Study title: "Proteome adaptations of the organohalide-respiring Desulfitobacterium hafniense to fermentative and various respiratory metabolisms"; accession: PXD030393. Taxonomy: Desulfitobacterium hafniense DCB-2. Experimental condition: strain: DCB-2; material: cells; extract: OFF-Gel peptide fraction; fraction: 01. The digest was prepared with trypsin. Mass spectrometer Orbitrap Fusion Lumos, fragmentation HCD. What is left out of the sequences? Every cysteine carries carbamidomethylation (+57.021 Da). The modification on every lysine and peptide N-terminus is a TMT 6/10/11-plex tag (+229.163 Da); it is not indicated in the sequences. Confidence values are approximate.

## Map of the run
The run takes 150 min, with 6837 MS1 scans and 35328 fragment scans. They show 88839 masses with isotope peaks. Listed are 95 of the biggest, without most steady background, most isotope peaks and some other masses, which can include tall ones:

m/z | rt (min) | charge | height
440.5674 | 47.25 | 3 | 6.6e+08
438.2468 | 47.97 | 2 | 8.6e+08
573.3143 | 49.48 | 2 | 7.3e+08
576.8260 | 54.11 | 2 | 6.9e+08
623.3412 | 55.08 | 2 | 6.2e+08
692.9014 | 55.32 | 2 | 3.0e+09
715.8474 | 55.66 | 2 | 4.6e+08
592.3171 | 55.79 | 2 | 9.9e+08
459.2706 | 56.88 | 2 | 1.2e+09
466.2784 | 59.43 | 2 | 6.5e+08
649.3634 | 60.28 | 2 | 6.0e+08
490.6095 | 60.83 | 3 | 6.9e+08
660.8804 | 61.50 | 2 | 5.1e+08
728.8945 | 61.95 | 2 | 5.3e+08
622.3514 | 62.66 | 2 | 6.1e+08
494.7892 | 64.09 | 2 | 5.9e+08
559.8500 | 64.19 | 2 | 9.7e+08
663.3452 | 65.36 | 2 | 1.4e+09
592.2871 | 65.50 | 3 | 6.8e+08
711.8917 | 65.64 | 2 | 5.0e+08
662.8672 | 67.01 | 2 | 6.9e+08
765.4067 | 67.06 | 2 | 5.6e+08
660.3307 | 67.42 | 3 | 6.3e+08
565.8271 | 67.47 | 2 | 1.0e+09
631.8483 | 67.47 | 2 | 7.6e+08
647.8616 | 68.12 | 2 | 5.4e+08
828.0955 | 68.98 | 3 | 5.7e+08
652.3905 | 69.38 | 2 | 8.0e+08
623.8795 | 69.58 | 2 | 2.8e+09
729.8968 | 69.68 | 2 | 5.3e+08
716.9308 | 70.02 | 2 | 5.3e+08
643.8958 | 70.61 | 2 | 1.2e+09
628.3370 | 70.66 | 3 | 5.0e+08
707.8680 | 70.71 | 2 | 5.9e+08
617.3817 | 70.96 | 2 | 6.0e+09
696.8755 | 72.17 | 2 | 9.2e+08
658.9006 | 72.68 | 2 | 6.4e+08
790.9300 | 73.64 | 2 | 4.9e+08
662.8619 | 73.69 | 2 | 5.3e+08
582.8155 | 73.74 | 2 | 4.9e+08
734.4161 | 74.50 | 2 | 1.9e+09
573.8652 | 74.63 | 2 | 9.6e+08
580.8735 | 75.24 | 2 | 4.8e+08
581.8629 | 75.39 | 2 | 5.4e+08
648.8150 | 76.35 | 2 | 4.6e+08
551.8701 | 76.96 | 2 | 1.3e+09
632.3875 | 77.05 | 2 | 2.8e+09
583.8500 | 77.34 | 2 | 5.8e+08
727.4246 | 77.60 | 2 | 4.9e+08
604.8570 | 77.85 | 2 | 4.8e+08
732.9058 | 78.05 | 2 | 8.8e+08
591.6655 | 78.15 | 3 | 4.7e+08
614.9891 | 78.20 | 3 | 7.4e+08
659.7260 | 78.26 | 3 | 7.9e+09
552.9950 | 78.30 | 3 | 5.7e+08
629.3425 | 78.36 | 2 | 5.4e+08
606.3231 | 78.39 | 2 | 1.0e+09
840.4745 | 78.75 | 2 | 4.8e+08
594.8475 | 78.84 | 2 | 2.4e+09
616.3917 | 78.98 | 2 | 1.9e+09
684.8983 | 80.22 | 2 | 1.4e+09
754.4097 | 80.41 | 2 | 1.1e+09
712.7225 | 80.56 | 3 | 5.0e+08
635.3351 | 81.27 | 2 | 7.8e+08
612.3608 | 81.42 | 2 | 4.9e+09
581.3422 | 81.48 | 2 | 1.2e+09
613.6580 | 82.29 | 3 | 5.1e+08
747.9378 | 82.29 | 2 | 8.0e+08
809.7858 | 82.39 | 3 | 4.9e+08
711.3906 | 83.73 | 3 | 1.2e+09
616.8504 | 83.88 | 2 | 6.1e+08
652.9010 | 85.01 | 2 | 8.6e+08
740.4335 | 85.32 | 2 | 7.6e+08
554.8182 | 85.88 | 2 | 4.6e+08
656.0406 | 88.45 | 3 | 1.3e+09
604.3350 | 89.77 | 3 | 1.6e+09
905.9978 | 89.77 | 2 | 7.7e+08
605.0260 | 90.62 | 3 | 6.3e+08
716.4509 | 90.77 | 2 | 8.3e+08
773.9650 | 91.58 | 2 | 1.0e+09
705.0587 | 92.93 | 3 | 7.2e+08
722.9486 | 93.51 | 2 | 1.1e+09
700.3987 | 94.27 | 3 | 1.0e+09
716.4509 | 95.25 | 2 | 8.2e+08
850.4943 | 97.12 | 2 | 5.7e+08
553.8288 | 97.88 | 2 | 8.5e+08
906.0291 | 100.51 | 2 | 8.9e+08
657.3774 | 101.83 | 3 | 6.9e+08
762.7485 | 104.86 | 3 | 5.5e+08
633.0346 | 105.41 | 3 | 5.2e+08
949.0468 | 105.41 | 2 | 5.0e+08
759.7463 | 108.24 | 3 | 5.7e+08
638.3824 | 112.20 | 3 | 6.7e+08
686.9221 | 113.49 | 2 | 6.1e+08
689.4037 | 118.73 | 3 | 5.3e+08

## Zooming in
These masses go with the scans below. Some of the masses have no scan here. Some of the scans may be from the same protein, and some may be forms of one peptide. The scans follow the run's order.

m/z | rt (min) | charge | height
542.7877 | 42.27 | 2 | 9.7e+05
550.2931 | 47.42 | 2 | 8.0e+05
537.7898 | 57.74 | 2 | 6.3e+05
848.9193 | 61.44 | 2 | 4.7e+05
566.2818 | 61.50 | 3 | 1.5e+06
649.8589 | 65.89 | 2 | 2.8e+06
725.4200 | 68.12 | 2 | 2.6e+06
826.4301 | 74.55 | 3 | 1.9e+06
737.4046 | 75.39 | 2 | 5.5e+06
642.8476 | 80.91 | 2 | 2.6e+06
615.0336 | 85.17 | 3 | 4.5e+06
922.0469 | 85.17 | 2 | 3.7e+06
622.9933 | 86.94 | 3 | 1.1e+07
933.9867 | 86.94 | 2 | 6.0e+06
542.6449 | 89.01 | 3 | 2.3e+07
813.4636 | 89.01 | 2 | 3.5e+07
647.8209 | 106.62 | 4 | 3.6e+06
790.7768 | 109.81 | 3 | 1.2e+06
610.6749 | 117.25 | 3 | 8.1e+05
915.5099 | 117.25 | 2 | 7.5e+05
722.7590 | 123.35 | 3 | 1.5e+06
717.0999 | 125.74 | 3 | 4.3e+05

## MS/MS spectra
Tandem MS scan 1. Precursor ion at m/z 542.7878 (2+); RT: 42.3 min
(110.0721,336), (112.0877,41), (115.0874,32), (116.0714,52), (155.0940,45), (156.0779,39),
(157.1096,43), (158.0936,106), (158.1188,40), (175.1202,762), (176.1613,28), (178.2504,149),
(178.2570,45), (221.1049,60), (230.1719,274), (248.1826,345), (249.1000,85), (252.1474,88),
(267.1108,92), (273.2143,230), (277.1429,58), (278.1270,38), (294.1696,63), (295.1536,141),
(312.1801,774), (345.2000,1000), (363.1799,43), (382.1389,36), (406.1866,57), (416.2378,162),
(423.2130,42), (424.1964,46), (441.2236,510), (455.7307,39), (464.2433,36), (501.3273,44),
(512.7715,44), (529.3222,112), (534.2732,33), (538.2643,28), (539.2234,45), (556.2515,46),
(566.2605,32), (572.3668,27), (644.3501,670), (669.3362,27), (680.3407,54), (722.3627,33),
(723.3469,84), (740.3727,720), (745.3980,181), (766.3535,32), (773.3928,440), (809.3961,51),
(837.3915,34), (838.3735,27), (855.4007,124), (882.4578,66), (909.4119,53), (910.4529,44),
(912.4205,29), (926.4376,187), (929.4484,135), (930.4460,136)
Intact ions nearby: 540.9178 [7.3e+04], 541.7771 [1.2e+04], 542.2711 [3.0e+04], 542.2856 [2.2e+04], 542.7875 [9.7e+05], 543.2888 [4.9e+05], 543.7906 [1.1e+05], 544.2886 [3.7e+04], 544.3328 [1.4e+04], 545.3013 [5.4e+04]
Peak assignments: [(345.2000, "b1"), (312.1801, "y2"), (175.1202, "y1"), (740.3727, "y6"), (644.3501, "b4"), (441.2236, "y3"), (773.3928, "b5"), (110.0721, "H immonium"), (230.1719, "intact tag"), (745.3980, "a5"), (416.2378, "b2"), (295.1536, "y2-NH3"), (529.3222, "b3"), (158.0936, "y1-NH3"), (267.1108, "int EH"), (249.1000, "int EH-H2O"), (723.3469, "y6-NH3"), (882.4578, "a6"), (294.1696, "y2-H2O"), (424.1964, "y3-NH3"), (556.2515, "y4"), (539.2234, "y4-NH3"), (910.4529, "b6"), (501.3273, "a3"), (157.1096, "y1-H2O"), (423.2130, "y3-H2O"), (112.0877, "R-NH3 immonium"), (455.7307, "b6²⁺"), (382.1389, "int DEH"), (534.2732, "p-NH3²⁺"), (722.3627, "y6-H2O"), (669.3362, "y5")]
Top candidate: N[+0.9840]AIDEHR
Probability correct: 0.99
Protein: Transcriptional regulator, GntR family (Dhaf_0088, B8FY52)

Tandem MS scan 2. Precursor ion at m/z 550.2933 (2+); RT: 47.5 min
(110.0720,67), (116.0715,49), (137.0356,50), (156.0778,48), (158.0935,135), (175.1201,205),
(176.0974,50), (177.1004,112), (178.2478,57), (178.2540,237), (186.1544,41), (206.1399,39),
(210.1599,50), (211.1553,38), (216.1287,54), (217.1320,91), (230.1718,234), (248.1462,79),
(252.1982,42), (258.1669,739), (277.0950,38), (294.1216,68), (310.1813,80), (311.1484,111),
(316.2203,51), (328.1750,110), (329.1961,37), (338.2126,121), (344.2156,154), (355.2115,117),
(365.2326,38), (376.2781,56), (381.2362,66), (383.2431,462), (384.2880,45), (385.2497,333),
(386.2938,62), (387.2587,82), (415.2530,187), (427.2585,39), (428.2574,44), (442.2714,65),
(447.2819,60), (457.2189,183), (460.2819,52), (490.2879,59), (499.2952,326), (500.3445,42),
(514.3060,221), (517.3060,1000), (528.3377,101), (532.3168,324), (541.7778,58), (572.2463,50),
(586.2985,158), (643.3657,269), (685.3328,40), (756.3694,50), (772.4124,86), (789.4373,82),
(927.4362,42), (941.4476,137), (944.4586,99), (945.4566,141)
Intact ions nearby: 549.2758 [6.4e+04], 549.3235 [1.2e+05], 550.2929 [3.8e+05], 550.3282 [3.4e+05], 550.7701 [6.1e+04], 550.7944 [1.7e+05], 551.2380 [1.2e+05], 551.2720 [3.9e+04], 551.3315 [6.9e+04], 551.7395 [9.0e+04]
Peak assignments: [(643.3657, "b4"), (230.1718, "intact tag"), (175.1201, "y1"), (415.2530, "b2"), (457.2189, "y3"), (344.2156, "b1"), (158.0935, "y1-NH3"), (311.1484, "y2-NH3"), (328.1750, "y2"), (528.3377, "b3"), (772.4124, "b5"), (387.2587, "a2"), (110.0720, "H immonium"), (541.7778, "p-NH3²⁺"), (316.2203, "a1"), (572.2463, "y4"), (756.3694, "y6"), (500.3445, "a3"), (685.3328, "y5")]
Top candidate: NAIDEH[+15.9949]R
Probability correct: 0.90
Protein: Transcriptional regulator, GntR family (Dhaf_0088, B8FY52)

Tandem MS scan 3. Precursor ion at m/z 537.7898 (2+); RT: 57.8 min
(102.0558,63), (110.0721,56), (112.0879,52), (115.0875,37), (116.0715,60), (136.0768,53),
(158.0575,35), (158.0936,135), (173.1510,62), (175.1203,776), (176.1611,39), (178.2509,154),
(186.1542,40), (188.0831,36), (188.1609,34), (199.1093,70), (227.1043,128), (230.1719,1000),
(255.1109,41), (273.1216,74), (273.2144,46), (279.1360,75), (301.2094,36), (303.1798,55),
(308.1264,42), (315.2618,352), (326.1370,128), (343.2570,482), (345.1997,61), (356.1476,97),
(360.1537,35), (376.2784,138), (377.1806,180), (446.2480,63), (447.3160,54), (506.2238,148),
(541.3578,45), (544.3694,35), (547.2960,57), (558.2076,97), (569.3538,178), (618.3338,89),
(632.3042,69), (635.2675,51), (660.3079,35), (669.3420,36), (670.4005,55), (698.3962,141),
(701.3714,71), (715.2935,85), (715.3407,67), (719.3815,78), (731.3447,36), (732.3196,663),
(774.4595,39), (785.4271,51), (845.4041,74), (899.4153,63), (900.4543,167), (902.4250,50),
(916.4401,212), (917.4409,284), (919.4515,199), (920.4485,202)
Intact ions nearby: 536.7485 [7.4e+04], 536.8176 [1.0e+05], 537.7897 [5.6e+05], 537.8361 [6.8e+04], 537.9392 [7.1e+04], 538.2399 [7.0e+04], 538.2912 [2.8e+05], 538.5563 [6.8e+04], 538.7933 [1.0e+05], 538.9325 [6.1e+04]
Peak assignments: [(230.1719, "intact tag"), (175.1203, "y1"), (732.3196, "y6"), (343.2570, "b1"), (315.2618, "a1"), (377.1806, "y3"), (569.3538, "b3"), (900.4543, "b6"), (506.2238, "y4"), (698.3962, "b4"), (158.0936, "y1-NH3"), (227.1043, "int PE"), (558.2076, "int PEESD"), (356.1476, "int PEE"), (715.2935, "y6-NH3"), (273.1216, "y2-NH3"), (199.1093, "int PE-CO"), (102.0558, "E immonium"), (670.4005, "a4"), (112.0879, "R-NH3 immonium"), (635.2675, "y5"), (785.4271, "b5"), (541.3578, "a3"), (360.1537, "y3-NH3")]
Top candidate: LPEESDR
Probability correct: 0.99
Protein: ATPase (Dhaf_4874, B8G0D2)

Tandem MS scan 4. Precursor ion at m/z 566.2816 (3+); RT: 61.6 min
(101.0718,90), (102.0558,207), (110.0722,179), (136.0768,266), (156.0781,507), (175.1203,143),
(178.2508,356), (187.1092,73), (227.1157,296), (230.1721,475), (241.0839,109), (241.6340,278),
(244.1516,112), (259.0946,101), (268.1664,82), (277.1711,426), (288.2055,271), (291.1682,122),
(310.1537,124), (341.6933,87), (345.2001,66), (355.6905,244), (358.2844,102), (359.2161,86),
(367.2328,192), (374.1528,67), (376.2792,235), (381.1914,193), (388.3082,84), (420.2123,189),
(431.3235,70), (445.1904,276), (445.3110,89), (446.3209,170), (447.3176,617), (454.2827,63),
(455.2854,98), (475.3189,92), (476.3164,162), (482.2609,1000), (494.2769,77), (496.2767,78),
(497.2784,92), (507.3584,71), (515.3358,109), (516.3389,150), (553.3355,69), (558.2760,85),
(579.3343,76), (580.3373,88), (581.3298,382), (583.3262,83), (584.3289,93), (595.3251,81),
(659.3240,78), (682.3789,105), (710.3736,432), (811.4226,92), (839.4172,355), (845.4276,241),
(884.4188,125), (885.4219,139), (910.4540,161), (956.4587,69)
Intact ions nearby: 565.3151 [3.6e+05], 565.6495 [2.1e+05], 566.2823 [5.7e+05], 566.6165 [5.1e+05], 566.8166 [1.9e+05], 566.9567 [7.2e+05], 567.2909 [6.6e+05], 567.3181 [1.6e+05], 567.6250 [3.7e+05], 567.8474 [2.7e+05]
Peak assignments: [(482.2609, "b2"), (156.0781, "y1"), (230.1721, "intact tag"), (710.3736, "b4"), (581.3298, "b3"), (839.4172, "b5"), (227.1157, "y2"), (241.6340, "b2²⁺"), (445.1904, "y4"), (355.6905, "b4²⁺"), (102.0558, "E immonium"), (381.1914, "y4-CH4SO"), (367.2328, "b1"), (420.2123, "b5²⁺"), (110.0722, "H immonium"), (910.4540, "b6"), (310.1537, "y3-CH4SO"), (291.1682, "b3²⁺"), (241.0839, "int EE-H2O"), (682.3789, "a4"), (259.0946, "int EE"), (811.4226, "a5"), (101.0718, "Q immonium"), (558.2760, "y5"), (595.3251, "y6-CH4SO"), (659.3240, "y6"), (494.2769, "y5-CH4SO"), (553.3355, "a3"), (374.1528, "y3")]
Top candidate: HDVEEAQTLAM[+15.9949]AH
Probability correct: 0.99
Protein: Transcriptional regulator, GntR family (Dhaf_0088, B8FY52)

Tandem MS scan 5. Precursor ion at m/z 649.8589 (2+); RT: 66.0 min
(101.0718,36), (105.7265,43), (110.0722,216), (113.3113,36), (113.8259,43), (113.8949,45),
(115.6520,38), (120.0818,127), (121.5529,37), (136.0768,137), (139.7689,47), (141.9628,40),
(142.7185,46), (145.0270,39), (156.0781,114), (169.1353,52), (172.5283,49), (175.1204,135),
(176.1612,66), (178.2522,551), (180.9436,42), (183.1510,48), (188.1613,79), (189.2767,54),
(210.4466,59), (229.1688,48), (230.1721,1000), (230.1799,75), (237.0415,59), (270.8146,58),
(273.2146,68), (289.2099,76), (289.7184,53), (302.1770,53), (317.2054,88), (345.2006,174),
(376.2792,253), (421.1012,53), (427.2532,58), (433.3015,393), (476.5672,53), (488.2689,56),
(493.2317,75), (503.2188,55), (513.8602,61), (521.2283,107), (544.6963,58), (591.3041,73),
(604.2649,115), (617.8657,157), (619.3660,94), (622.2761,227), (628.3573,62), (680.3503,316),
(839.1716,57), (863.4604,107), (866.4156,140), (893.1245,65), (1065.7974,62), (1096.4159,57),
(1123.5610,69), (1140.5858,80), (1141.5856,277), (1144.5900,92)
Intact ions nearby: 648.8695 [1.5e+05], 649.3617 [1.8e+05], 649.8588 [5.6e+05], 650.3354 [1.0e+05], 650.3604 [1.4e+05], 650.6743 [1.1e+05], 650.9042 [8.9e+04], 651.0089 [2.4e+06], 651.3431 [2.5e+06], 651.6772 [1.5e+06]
Peak assignments: [(230.1721, "intact tag"), (433.3015, "y2"), (680.3503, "b4"), (376.2792, "y1"), (866.4156, "b6"), (120.0818, "F immonium"), (619.3660, "y4"), (317.2054, "b1"), (289.2099, "a1")]
Top candidate: SFTDADGK
Probability correct: 0.90
Protein: Methyl-accepting chemotaxis sensory transducer (Dhaf_4888, B8G0E6)

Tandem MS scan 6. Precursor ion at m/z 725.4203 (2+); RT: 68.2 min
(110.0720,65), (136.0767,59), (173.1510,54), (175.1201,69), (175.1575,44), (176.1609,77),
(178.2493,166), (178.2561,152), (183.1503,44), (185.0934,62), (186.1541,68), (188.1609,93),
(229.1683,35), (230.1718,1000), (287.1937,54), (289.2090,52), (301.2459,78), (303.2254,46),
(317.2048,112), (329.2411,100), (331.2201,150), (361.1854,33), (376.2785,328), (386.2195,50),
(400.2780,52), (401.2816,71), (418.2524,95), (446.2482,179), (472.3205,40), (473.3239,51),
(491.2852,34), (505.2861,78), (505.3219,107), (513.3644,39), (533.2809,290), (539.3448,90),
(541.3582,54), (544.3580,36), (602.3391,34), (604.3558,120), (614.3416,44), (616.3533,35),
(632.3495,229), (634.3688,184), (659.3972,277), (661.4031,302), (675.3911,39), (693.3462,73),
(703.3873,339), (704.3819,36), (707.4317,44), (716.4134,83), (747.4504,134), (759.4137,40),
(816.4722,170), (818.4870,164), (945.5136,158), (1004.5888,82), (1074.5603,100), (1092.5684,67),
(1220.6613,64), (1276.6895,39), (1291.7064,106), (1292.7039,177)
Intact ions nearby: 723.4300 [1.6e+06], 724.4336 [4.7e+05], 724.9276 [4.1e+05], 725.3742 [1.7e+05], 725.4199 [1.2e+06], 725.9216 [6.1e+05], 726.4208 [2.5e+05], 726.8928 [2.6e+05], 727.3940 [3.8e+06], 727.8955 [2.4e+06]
Peak assignments: [(230.1718, "intact tag"), (703.3873, "b5"), (376.2785, "y1"), (533.2809, "b3"), (632.3495, "b4"), (634.3688, "y3"), (446.2482, "b2"), (816.4722, "b6"), (818.4870, "y5"), (945.5136, "b7"), (747.4504, "y4"), (604.3558, "a4"), (317.2048, "b1"), (505.3219, "y2"), (1074.5603, "b8"), (418.2524, "a2"), (716.4134, "p-H2O²⁺"), (1004.5888, "y7"), (505.2861, "a3"), (289.2090, "a1"), (614.3416, "b4-H2O"), (675.3911, "a5"), (616.3533, "y3-H2O")]
Top candidate: SESVAIEEK
Probability correct: 0.99
Protein: Methyl-accepting chemotaxis sensory transducer (Dhaf_4888, B8G0E6)

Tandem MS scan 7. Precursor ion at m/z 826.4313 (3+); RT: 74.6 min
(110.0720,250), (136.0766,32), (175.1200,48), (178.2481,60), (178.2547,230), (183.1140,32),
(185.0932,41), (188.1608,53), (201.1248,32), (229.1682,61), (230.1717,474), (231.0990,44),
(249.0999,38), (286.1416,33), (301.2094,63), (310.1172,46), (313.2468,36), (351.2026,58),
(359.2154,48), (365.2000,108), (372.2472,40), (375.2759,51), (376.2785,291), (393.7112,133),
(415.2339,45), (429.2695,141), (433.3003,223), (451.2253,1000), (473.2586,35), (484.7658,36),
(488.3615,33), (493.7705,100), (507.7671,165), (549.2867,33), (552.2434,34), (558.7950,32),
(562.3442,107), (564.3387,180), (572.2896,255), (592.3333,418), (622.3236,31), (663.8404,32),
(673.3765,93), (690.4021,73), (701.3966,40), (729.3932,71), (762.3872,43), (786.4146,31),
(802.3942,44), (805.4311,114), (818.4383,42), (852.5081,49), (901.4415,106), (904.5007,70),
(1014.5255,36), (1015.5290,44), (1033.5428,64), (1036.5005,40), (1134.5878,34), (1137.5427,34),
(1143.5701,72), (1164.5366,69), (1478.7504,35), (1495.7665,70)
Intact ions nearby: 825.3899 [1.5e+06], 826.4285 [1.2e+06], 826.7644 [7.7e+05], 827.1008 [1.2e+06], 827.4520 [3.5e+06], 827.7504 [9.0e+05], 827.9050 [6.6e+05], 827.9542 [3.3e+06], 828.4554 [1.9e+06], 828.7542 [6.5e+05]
Peak assignments: [(451.2253, "b7²⁺"), (230.1717, "intact tag"), (592.3333, "b4"), (376.2785, "y1"), (572.2896, "b9²⁺"), (110.0720, "H immonium"), (433.3003, "y2"), (564.3387, "a4"), (507.7671, "b8²⁺"), (429.2695, "b3"), (393.7112, "b6²⁺"), (805.4311, "y5"), (365.2000, "b5²⁺"), (562.3442, "y3"), (901.4415, "b7"), (673.3765, "y4-NH3"), (690.4021, "y4"), (1143.5701, "b9"), (729.3932, "b5"), (904.5007, "y6"), (1033.5428, "y7"), (301.2094, "b1"), (310.1172, "int HGD"), (231.0990, "int TE"), (1015.5290, "y7-H2O"), (701.3966, "a5"), (372.2472, "b2"), (1014.5255, "b8"), (1134.5878, "y8"), (286.1416, "int GDL"), (183.1140, "int VT-H2O"), (558.7950, "y8-H2O²⁺"), (201.1248, "int VT"), (136.0766, "Y immonium"), (786.4146, "b6")]
Top candidate: AAGYHGDLEVTTEVDQEGK
Probability correct: 0.99
Protein: FMN-binding domain protein (Dhaf_0025, B8FXY9)

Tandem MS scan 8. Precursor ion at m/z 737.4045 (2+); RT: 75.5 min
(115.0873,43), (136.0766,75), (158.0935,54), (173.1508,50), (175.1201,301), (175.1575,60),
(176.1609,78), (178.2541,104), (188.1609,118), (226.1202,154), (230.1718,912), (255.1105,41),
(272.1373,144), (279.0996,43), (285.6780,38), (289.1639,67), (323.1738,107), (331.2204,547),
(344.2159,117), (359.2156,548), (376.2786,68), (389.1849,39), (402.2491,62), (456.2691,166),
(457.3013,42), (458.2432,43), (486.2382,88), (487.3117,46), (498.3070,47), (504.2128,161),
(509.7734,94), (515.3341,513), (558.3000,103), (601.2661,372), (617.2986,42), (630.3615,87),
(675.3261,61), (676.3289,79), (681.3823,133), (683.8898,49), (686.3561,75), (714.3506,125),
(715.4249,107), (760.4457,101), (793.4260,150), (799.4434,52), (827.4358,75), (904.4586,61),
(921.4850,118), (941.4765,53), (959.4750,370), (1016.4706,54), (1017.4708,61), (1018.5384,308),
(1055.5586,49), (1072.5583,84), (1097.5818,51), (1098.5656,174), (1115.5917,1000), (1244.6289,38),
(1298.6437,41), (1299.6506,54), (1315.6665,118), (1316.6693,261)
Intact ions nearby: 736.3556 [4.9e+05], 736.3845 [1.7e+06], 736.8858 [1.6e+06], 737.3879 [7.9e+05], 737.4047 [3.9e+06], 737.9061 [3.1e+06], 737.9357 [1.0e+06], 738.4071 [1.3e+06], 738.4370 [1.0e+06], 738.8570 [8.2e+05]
Peak assignments: [(1115.5917, "y9"), (230.1718, "intact tag"), (359.2156, "b1"), (331.2204, "a1"), (515.3341, "y4"), (601.2661, "int PPQYD"), (959.4750, "b6"), (1018.5384, "y8"), (175.1201, "y1"), (1098.5656, "y9-NH3"), (456.2691, "b2"), (504.2128, "int PQYD"), (226.1202, "int PQ"), (793.4260, "y6"), (272.1373, "y2-NH3"), (681.3823, "b4"), (714.3506, "int PPQYDI"), (921.4850, "y7"), (323.1738, "int PPQ"), (558.3000, "y9²⁺"), (509.7734, "y8²⁺"), (486.2382, "int PPQY"), (630.3615, "y5"), (1072.5583, "b7"), (136.0766, "Y immonium"), (289.1639, "y2"), (402.2491, "y3"), (904.4586, "y7-NH3"), (158.0935, "y1-NH3"), (1097.5818, "y9-H2O"), (498.3070, "y4-NH3"), (279.0996, "int YD"), (617.2986, "int PQYDI"), (389.1849, "int PQY")]
Top candidate: EPPQYDIINR
Probability correct: 0.99
Protein: FMN-binding domain protein (Dhaf_0025, B8FXY9)

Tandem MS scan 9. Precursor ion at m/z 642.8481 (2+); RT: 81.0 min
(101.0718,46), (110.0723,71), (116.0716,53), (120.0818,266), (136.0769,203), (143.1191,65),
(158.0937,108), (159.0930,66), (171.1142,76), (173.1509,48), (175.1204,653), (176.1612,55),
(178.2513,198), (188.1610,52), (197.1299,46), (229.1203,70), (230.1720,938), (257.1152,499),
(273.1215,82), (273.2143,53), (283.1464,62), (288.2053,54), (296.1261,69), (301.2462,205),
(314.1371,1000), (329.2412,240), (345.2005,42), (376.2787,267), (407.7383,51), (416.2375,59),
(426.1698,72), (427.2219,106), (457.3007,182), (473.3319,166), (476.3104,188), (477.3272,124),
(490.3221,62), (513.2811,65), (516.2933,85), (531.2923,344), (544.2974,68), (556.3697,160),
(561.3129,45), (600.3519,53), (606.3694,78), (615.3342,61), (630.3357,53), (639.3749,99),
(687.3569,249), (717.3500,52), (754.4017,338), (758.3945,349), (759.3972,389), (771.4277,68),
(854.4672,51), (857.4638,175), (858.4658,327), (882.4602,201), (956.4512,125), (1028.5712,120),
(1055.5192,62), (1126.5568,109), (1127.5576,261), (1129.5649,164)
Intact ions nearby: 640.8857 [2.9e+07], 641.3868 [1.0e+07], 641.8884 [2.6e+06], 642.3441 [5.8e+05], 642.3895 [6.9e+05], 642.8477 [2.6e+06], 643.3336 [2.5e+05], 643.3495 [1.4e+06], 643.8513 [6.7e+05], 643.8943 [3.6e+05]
Peak assignments: [(230.1720, "intact tag"), (175.1204, "y1"), (531.2923, "y4"), (754.4017, "b4"), (120.0818, "F immonium"), (329.2412, "b1"), (301.2462, "a1"), (136.0769, "Y immonium"), (882.4602, "b5"), (476.3104, "b2"), (956.4512, "y7"), (158.0937, "y1-NH3"), (639.3749, "b3"), (273.1215, "y2-NH3"), (426.1698, "int FYD"), (513.2811, "y4-H2O"), (854.4672, "a5"), (101.0718, "Q immonium")]
Top candidate: VFYDQIDR
Probability correct: 0.99
Protein: Methyl-accepting chemotaxis sensory transducer (Dhaf_4888, B8G0E6)

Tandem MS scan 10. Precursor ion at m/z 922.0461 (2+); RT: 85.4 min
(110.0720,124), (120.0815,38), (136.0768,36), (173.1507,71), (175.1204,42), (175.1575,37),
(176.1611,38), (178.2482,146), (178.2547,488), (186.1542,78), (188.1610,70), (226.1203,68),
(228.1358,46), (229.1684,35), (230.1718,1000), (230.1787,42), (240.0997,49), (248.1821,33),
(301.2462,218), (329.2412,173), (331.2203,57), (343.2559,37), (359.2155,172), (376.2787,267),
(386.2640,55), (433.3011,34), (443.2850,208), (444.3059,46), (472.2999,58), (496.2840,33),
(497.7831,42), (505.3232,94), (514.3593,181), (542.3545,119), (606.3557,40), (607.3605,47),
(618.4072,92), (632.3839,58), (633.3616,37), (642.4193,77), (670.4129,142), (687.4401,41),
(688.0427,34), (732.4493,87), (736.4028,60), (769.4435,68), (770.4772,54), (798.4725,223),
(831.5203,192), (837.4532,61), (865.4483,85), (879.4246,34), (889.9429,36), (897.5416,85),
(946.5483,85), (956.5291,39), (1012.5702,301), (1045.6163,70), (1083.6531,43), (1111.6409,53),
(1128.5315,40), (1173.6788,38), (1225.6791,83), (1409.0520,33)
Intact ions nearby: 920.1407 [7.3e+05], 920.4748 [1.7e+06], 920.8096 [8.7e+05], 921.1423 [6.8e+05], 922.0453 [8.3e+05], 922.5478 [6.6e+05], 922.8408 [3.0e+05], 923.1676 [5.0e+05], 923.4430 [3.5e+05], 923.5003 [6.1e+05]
Peak assignments: [(230.1718, "intact tag"), (1012.5702, "b8"), (376.2787, "y1"), (798.4725, "b6"), (301.2462, "a1"), (443.2850, "b3"), (831.5203, "y5"), (514.3593, "a4"), (329.2412, "b1"), (670.4129, "b5"), (542.3545, "b4"), (505.3232, "y2"), (618.4072, "y3"), (732.4493, "y4"), (897.5416, "b7"), (946.5483, "y6"), (1225.6791, "b10"), (642.4193, "a5"), (1045.6163, "y7"), (386.2640, "b2"), (770.4772, "a6"), (1111.6409, "b9"), (1173.6788, "y8")]
Top candidate: VGGVQQVDVNLEK
Probability correct: 0.99
Protein: Copper ion binding protein (Dhaf_3726, B8FRI2)

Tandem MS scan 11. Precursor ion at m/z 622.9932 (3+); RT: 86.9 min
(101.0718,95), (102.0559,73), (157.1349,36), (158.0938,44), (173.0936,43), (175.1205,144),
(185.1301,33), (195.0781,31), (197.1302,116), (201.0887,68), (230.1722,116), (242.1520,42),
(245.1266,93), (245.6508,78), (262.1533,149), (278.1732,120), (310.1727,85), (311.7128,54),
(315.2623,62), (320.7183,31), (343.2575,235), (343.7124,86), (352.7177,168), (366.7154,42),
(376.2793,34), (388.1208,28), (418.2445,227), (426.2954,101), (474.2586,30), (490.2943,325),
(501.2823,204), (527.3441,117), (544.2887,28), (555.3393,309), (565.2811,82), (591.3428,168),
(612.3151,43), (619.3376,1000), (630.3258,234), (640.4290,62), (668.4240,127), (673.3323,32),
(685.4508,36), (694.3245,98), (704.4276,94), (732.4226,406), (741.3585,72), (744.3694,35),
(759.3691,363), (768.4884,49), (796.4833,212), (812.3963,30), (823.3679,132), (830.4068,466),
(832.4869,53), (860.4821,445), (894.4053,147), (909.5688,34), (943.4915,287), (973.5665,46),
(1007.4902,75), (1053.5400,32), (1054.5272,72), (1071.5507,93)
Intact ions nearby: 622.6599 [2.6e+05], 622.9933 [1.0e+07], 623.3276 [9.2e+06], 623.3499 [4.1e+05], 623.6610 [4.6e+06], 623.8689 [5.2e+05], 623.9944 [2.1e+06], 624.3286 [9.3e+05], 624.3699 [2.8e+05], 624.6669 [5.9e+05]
Peak assignments: [(619.3376, "b3"), (830.4068, "y8-CH4SO"), (860.4821, "b5"), (732.4226, "b4"), (759.3691, "y7-CH4SO"), (490.2943, "b2"), (555.3393, "b3-CH4SO"), (943.4915, "y9-CH4SO"), (343.2575, "b1"), (630.3258, "y6-CH4SO"), (418.2445, "y4"), (796.4833, "b5-CH4SO"), (501.2823, "y5-CH4SO"), (591.3428, "a3"), (262.1533, "y2"), (894.4053, "y8"), (175.1205, "y1"), (823.3679, "y7"), (668.4240, "b4-CH4SO"), (230.1722, "intact tag"), (426.2954, "b2-CH4SO"), (694.3245, "y6"), (101.0718, "Q immonium"), (704.4276, "a4"), (245.1266, "y2-NH3"), (1071.5507, "y10-CH4SO"), (565.2811, "y5"), (1007.4902, "y9"), (102.0559, "E immonium"), (201.0887, "int AE"), (315.2623, "a1"), (832.4869, "a5"), (973.5665, "b6"), (158.0938, "y1-NH3"), (173.0936, "int AE-CO"), (242.1520, "int IQ"), (157.1349, "int LA-CO"), (909.5688, "b6-CH4SO"), (185.1301, "int LA")]
Top candidate: LM[+15.9949]EIQLAEEM[+15.9949]GVSR
Probability correct: 0.99
Protein: Transcriptional regulator, GntR family (Dhaf_0088, B8FY52)

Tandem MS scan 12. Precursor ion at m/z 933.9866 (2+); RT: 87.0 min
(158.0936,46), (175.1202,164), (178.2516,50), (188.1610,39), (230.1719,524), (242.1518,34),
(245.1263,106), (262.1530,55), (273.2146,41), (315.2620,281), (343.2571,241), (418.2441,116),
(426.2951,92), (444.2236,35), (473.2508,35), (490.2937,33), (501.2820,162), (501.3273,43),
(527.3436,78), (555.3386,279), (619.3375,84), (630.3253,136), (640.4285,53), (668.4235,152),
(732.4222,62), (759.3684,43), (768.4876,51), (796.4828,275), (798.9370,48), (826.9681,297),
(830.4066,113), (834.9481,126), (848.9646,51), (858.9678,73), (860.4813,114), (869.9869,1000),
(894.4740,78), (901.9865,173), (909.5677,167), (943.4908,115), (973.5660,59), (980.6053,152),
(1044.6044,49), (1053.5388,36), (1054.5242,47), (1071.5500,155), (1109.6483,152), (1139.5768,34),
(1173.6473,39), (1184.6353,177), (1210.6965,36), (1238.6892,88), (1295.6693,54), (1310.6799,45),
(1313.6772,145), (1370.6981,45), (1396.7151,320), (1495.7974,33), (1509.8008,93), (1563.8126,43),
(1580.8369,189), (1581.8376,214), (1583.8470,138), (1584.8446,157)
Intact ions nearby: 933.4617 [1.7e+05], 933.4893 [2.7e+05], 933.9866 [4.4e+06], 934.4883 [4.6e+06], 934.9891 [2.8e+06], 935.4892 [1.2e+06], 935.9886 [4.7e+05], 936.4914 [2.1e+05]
The same neutral mass as scan 11, at another charge and at about the same time. Recurring here: scan 11's b2, b3, b4, b5, b6, y1, y2 and y4.
Peak assignments: [(230.1719, "intact tag"), (315.2620, "a1"), (555.3386, "b3-CH4SO"), (796.4828, "b5-CH4SO"), (343.2571, "b1"), (1184.6353, "y11-CH4SO"), (901.9865, "p-CH4SO²⁺"), (909.5677, "b6-CH4SO"), (175.1202, "y1"), (501.2820, "y5-CH4SO"), (1071.5500, "y10-CH4SO"), (1109.6483, "b8-CH4SO"), (668.4235, "b4-CH4SO"), (980.6053, "b7-CH4SO"), (1313.6772, "y12-CH4SO"), (630.3253, "y6-CH4SO"), (418.2441, "y4"), (943.4908, "y9-CH4SO"), (860.4813, "b5"), (830.4066, "y8-CH4SO"), (245.1263, "y2-NH3"), (426.2951, "b2-CH4SO"), (1238.6892, "b9-CH4SO"), (619.3375, "b3"), (732.4222, "b4"), (973.5660, "b6"), (262.1530, "y2"), (1044.6044, "b7"), (158.0936, "y1-NH3"), (759.3684, "y7-CH4SO"), (1173.6473, "b8"), (490.2937, "b2")]
Top candidate: LM[+15.9949]EIQLAEEM[+15.9949]GVSR
Probability correct: 0.99
Protein: Transcriptional regulator, GntR family (Dhaf_0088, B8FY52)

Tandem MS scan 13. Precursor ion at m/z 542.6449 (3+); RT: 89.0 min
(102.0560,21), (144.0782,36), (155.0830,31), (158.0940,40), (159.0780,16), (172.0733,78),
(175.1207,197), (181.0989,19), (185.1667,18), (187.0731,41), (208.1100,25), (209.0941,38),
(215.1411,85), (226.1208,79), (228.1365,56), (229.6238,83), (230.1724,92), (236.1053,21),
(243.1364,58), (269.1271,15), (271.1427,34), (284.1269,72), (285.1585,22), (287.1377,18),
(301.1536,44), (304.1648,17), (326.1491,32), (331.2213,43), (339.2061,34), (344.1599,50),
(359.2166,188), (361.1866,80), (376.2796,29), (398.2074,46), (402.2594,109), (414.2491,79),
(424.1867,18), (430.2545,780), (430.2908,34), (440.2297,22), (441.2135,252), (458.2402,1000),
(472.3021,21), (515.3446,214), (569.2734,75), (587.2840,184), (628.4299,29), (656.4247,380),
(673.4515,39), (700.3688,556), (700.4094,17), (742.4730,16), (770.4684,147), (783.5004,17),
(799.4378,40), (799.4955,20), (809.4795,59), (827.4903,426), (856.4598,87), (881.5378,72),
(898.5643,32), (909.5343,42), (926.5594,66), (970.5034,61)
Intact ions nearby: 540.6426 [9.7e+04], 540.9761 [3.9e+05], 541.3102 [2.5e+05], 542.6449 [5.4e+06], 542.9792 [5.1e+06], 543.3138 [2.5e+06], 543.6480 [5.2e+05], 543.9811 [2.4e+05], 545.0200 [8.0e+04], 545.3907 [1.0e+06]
Peak assignments: [(458.2402, "y4"), (430.2545, "b2"), (700.3688, "y6"), (827.4903, "b6"), (656.4247, "b4"), (441.2135, "y4-NH3"), (515.3446, "a3"), (175.1207, "y1"), (359.2166, "b1"), (587.2840, "y5"), (770.4684, "b5"), (402.2594, "a2"), (230.1724, "intact tag"), (856.4598, "y8"), (215.1411, "int LE-CO"), (229.6238, "y4²⁺"), (361.1866, "y3"), (172.0733, "int NG"), (569.2734, "y5-H2O"), (284.1269, "int EPG"), (926.5594, "b7"), (970.5034, "y9"), (809.4795, "b6-H2O"), (243.1364, "int LE"), (228.1365, "int IN"), (344.1599, "y3-NH3"), (331.2213, "a1"), (909.5343, "b7-NH3"), (187.0731, "int GE"), (158.0940, "y1-NH3"), (799.4378, "y7"), (144.0782, "int NG-CO"), (271.1427, "int NGV"), (898.5643, "a7"), (155.0830, "int PG"), (628.4299, "a4"), (285.1585, "int ING"), (440.2297, "y4-H2O"), (102.0560, "E immonium"), (799.4955, "a6"), (181.0989, "y3²⁺"), (287.1377, "y2-NH3"), (304.1648, "y2"), (159.0780, "int GE-CO"), (742.4730, "a5")]
Top candidate: EAIINGVLEPGER
Probability correct: 0.99
Protein: Transcriptional regulator, GntR family (Dhaf_0088, B8FY52)

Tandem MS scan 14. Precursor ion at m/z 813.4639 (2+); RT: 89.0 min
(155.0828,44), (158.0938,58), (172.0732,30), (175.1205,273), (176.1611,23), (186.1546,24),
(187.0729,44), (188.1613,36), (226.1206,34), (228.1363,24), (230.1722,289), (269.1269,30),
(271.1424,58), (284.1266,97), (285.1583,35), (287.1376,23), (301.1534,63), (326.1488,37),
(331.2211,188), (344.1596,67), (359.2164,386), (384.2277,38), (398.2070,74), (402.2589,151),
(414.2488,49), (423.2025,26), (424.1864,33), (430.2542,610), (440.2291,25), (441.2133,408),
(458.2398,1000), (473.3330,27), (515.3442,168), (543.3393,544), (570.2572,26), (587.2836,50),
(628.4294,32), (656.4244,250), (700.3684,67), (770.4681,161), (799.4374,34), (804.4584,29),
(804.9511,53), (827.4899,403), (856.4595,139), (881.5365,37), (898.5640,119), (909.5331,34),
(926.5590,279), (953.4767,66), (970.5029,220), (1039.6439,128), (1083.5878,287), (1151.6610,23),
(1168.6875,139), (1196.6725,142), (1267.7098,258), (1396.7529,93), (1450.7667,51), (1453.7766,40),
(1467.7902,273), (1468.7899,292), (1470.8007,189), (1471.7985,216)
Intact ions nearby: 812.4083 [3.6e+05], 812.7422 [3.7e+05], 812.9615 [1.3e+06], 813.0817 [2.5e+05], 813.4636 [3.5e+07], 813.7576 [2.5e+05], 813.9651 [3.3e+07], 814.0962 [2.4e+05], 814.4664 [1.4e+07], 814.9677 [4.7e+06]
Same neutral mass as scan 13, in a different charge state and at about the same time. The peaks in common include scan 13's b7, y1, y4, y5, y6, y7, y8 and y9.
Peak assignments: [(458.2398, "y4"), (430.2542, "b2"), (543.3393, "b3"), (441.2133, "y4-NH3"), (827.4899, "b6"), (359.2164, "b1"), (230.1722, "intact tag"), (1083.5878, "y10"), (926.5590, "b7"), (175.1205, "y1"), (1267.7098, "y12"), (656.4244, "b4"), (970.5029, "y9"), (331.2211, "a1"), (515.3442, "a3"), (770.4681, "b5"), (402.2589, "a2"), (1196.6725, "y11"), (1168.6875, "b9"), (856.4595, "y8"), (1039.6439, "b8"), (898.5640, "a7"), (284.1266, "int EPG"), (700.3684, "y6"), (344.1596, "y3-NH3"), (953.4767, "y9-NH3"), (158.0938, "y1-NH3"), (271.1424, "int NGV"), (804.9511, "p-NH3²⁺"), (587.2836, "y5"), (187.0729, "int GE"), (155.0828, "int PG"), (384.2277, "int INGV"), (285.1583, "int ING"), (909.5331, "b7-NH3"), (799.4374, "y7"), (628.4294, "a4"), (172.0732, "int NG"), (804.4584, "p-H2O²⁺"), (570.2572, "y5-NH3"), (440.2291, "y4-H2O"), (228.1363, "int IN"), (1151.6610, "b9-NH3"), (287.1376, "y2-NH3")]
Top candidate: EAIINGVLEPGER
Probability correct: 0.99
Protein: Transcriptional regulator, GntR family (Dhaf_0088, B8FY52)

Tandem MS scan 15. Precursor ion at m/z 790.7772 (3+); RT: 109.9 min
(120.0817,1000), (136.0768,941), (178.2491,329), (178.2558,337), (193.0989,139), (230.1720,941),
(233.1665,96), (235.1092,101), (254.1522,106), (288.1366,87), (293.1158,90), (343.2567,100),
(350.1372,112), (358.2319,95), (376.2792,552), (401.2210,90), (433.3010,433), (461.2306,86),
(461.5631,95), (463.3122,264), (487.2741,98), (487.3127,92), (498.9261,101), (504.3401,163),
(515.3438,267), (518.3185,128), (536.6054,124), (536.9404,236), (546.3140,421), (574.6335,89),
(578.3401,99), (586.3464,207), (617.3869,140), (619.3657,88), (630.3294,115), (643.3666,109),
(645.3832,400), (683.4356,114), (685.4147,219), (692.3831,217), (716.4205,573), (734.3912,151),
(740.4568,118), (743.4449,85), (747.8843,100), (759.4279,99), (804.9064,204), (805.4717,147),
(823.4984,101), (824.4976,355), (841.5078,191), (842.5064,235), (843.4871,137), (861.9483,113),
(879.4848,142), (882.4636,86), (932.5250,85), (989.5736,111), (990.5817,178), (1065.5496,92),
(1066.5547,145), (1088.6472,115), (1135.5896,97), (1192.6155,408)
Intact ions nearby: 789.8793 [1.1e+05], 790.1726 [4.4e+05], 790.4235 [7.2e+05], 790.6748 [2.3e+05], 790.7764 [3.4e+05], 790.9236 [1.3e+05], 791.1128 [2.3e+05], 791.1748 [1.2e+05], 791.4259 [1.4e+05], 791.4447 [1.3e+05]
Peak assignments: [(120.0817, "F immonium"), (136.0768, "Y immonium"), (230.1720, "intact tag"), (376.2792, "y1"), (1192.6155, "b9"), (463.3122, "y2"), (685.4147, "b4"), (692.3831, "y4"), (586.3464, "b3"), (805.4717, "y5"), (843.4871, "b6"), (350.1372, "int YEG"), (578.3401, "y3"), (487.2741, "b2"), (1135.5896, "b8"), (358.2319, "b1")]
Top candidate: QEVVGTYEGILFINDSK
Probability correct: 0.99
Protein: UDP-N-acetylmuramoylalanine--D-glutamate ligase (murD, B8FT58)

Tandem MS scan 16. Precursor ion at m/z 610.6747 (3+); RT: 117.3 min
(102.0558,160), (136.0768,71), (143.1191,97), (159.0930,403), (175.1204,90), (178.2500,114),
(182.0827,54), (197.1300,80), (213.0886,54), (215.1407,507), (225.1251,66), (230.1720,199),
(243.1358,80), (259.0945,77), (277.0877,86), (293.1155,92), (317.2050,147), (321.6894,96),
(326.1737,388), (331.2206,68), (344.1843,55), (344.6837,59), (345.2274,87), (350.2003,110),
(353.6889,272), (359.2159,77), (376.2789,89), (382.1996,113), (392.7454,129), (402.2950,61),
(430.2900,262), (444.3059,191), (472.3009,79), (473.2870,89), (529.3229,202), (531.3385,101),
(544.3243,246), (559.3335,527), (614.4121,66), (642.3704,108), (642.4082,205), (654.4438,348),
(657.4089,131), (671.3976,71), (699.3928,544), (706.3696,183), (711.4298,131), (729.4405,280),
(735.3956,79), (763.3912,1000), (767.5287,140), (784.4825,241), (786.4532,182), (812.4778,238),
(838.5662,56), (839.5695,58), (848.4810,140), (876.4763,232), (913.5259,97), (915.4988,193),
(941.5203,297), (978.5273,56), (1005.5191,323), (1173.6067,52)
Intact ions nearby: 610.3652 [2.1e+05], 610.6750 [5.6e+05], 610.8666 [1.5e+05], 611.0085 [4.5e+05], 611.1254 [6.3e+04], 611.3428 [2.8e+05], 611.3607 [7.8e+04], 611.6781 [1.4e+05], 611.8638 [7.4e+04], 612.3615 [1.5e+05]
Peak assignments: [(159.0930, "W immonium"), (729.4405, "b5"), (544.3243, "y5"), (642.4082, "b4"), (529.3229, "b3"), (230.1720, "intact tag"), (915.4988, "y8"), (444.3059, "a2"), (786.4532, "y7"), (102.0558, "E immonium"), (657.4089, "y6"), (711.4298, "b5-H2O"), (175.1204, "y1"), (473.2870, "y4"), (345.2274, "y3"), (472.3009, "b2"), (359.2159, "b1"), (331.2206, "a1"), (614.4121, "a4"), (1173.6067, "b8")]
Top candidate: ELGLSWEEIAQGLR
Probability correct: 0.99
Protein: UDP-N-acetylmuramoylalanine--D-glutamate ligase (murD, B8FT58)

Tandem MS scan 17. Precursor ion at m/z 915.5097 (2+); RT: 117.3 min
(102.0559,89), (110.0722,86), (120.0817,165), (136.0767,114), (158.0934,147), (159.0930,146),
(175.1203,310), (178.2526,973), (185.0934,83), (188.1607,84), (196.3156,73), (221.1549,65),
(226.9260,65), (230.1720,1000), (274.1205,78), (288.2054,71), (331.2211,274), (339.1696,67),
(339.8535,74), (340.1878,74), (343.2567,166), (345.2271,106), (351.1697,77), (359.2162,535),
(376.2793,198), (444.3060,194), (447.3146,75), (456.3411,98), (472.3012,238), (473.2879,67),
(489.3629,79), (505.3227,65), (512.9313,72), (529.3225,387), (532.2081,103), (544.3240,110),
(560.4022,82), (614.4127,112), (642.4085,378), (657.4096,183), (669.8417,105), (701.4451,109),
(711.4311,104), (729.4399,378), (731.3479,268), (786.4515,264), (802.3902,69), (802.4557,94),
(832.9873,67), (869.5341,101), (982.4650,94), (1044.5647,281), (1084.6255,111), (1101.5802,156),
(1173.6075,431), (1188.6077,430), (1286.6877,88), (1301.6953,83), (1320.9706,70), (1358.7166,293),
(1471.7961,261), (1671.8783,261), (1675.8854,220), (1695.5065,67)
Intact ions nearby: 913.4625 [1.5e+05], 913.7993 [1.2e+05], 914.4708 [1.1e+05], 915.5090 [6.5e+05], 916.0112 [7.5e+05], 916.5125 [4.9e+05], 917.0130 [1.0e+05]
The same neutral mass as scan 16, in a different charge state and at about the same time. Shared peaks include scan 16's b5, b8, y1, y3, y4, y5, y6 and y7.
Peak assignments: [(230.1720, "intact tag"), (359.2162, "b1"), (1173.6075, "b8"), (1188.6077, "y10"), (529.3225, "b3"), (642.4085, "b4"), (729.4399, "b5"), (175.1203, "y1"), (1358.7166, "y12"), (1044.5647, "b7"), (331.2211, "a1"), (786.4515, "y7"), (1471.7961, "y13"), (472.3012, "b2"), (444.3060, "a2"), (657.4096, "y6"), (1101.5802, "y9"), (158.0934, "y1-NH3"), (159.0930, "W immonium"), (614.4127, "a4"), (544.3240, "y5"), (701.4451, "a5"), (345.2271, "y3"), (711.4311, "b5-H2O"), (532.2081, "int SWEE"), (102.0559, "E immonium"), (1286.6877, "b9"), (1301.6953, "y11"), (274.1205, "int SW"), (288.2054, "y2"), (473.2879, "y4")]
Top candidate: ELGLSWEEIAQGLR
Probability correct: 0.99
Protein: UDP-N-acetylmuramoylalanine--D-glutamate ligase (murD, B8FT58)

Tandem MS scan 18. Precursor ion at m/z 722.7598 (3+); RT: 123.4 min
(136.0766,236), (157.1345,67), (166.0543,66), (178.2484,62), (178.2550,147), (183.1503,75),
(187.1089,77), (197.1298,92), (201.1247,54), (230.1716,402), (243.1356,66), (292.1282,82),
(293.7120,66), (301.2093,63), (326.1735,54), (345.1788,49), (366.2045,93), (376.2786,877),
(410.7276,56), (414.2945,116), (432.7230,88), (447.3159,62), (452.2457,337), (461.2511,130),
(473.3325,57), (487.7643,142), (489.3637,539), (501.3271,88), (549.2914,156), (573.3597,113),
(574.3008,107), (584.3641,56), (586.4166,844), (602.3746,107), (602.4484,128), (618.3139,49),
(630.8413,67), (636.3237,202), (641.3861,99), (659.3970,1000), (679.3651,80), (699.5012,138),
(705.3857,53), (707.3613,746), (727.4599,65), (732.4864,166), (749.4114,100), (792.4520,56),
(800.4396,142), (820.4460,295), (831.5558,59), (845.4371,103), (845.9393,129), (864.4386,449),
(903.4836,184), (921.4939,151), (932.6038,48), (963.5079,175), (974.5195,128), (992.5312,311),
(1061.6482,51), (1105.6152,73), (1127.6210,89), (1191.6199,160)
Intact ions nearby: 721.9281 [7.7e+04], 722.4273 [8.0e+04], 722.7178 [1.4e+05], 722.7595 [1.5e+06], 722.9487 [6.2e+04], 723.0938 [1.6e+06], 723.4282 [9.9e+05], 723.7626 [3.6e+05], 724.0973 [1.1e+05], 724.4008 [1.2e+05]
Peak assignments: [(376.2786, "y1"), (586.4166, "y3"), (489.3637, "y2"), (864.4386, "b6"), (230.1716, "intact tag"), (136.0766, "Y immonium"), (963.5079, "b7"), (1191.6199, "b9"), (800.4396, "b6-CH4SO"), (699.5012, "y4"), (414.2945, "b2"), (602.3746, "b4"), (749.4114, "b5"), (1127.6210, "b9-CH4SO"), (501.3271, "b3"), (293.7120, "y3²⁺"), (301.2093, "b1"), (473.3325, "a3"), (584.3641, "b4-H2O")]
Top candidate: AISTM[+15.9949]DVIDYIIPLK
Probability correct: 0.99
Protein: FMN-binding domain protein (Dhaf_0025, B8FXY9)

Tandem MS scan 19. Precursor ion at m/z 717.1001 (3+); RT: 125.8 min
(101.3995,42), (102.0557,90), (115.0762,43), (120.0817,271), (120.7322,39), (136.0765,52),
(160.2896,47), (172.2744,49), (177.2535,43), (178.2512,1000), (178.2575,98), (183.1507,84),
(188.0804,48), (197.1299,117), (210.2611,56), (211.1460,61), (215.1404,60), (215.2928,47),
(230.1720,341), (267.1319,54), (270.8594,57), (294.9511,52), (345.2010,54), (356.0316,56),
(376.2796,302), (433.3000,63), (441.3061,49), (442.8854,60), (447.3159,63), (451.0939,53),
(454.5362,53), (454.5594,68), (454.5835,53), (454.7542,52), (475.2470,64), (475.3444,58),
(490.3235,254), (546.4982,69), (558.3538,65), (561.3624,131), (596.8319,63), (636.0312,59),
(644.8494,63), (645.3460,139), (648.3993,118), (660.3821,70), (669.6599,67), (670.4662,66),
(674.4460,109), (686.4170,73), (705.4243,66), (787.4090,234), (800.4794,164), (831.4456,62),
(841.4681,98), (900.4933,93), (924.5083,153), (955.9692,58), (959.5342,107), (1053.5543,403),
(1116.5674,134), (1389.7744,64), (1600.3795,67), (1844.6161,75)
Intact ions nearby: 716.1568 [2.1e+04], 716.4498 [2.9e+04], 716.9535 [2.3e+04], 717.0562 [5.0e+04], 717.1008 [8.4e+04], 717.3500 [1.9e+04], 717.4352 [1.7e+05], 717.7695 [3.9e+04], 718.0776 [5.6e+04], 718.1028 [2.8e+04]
Peak assignments: [(1053.5543, "b7"), (230.1720, "intact tag"), (376.2796, "y1"), (120.0817, "F immonium"), (490.3235, "y3"), (924.5083, "b6"), (561.3624, "y4"), (648.3993, "b4"), (674.4460, "y5"), (102.0557, "E immonium"), (433.3000, "y2"), (136.0765, "Y immonium")]
Top candidate: ALYAFEEPIVLIAGGK
Probability correct: 0.99
Protein: UDP-N-acetylmuramoylalanine--D-glutamate ligase (murD, B8FT58)

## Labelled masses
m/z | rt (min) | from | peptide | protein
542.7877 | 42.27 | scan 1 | N[+0.9840]AIDEHR | Transcriptional regulator, GntR family (B8FY52)
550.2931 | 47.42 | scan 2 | NAIDEH[+15.9949]R | Transcriptional regulator, GntR family (B8FY52)
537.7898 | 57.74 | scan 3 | LPEESDR | ATPase (B8G0D2)
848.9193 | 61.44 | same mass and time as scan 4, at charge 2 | HDVEEAQTLAM[+15.9949]AH | Transcriptional regulator, GntR family (B8FY52)
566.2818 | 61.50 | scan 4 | HDVEEAQTLAM[+15.9949]AH | Transcriptional regulator, GntR family (B8FY52)
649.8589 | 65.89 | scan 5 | SFTDADGK | Methyl-accepting chemotaxis sensory transducer (B8G0E6)
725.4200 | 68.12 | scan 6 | SESVAIEEK | Methyl-accepting chemotaxis sensory transducer (B8G0E6)
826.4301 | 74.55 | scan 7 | AAGYHGDLEVTTEVDQEGK | FMN-binding domain protein (B8FXY9)
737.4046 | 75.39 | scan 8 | EPPQYDIINR | FMN-binding domain protein (B8FXY9)
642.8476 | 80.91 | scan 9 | VFYDQIDR | Methyl-accepting chemotaxis sensory transducer (B8G0E6)
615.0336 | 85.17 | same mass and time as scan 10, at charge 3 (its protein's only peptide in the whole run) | VGGVQQVDVNLEK | Copper ion binding protein (B8FRI2) (rests on one peptide)
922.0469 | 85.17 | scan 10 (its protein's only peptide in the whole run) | VGGVQQVDVNLEK | Copper ion binding protein (B8FRI2) (rests on one peptide)
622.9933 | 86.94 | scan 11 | LM[+15.9949]EIQLAEEM[+15.9949]GVSR | Transcriptional regulator, GntR family (B8FY52)
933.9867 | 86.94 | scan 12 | LM[+15.9949]EIQLAEEM[+15.9949]GVSR | Transcriptional regulator, GntR family (B8FY52)
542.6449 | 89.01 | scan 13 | EAIINGVLEPGER | Transcriptional regulator, GntR family (B8FY52)
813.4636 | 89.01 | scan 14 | EAIINGVLEPGER | Transcriptional regulator, GntR family (B8FY52)
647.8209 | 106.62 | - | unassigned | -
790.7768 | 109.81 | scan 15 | QEVVGTYEGILFINDSK | murD
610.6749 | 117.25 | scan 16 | ELGLSWEEIAQGLR | murD
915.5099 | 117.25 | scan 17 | ELGLSWEEIAQGLR | murD
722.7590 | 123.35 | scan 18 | AISTM[+15.9949]DVIDYIIPLK | FMN-binding domain protein (B8FXY9)
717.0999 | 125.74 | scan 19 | ALYAFEEPIVLIAGGK | murD

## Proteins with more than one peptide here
- Scans 1, 2, 4, 11, 12, 13 and 14: 4 peptides of Transcriptional regulator, GntR family (Dhaf_0088, B8FY52). These scans cover residues 26-52, 180-186 and 195-207 of its 239 residues.
- Scans 5, 6 and 9: 3 peptides of Methyl-accepting chemotaxis sensory transducer (Dhaf_4888, B8G0E6). These scans cover residues 58-65, 186-193 and 386-394 of its 688 residues.
- Scans 7, 8 and 18: 3 peptides of FMN-binding domain protein (Dhaf_0025, B8FXY9). These scans cover residues 51-69, 186-200 and 427-436 of its 517 residues.
- Scans 15, 16, 17 and 19: 3 peptides of UDP-N-acetylmuramoylalanine--D-glutamate ligase (murD, B8FT58). These scans cover residues 292-305, 314-330 and 340-355 of its 454 residues.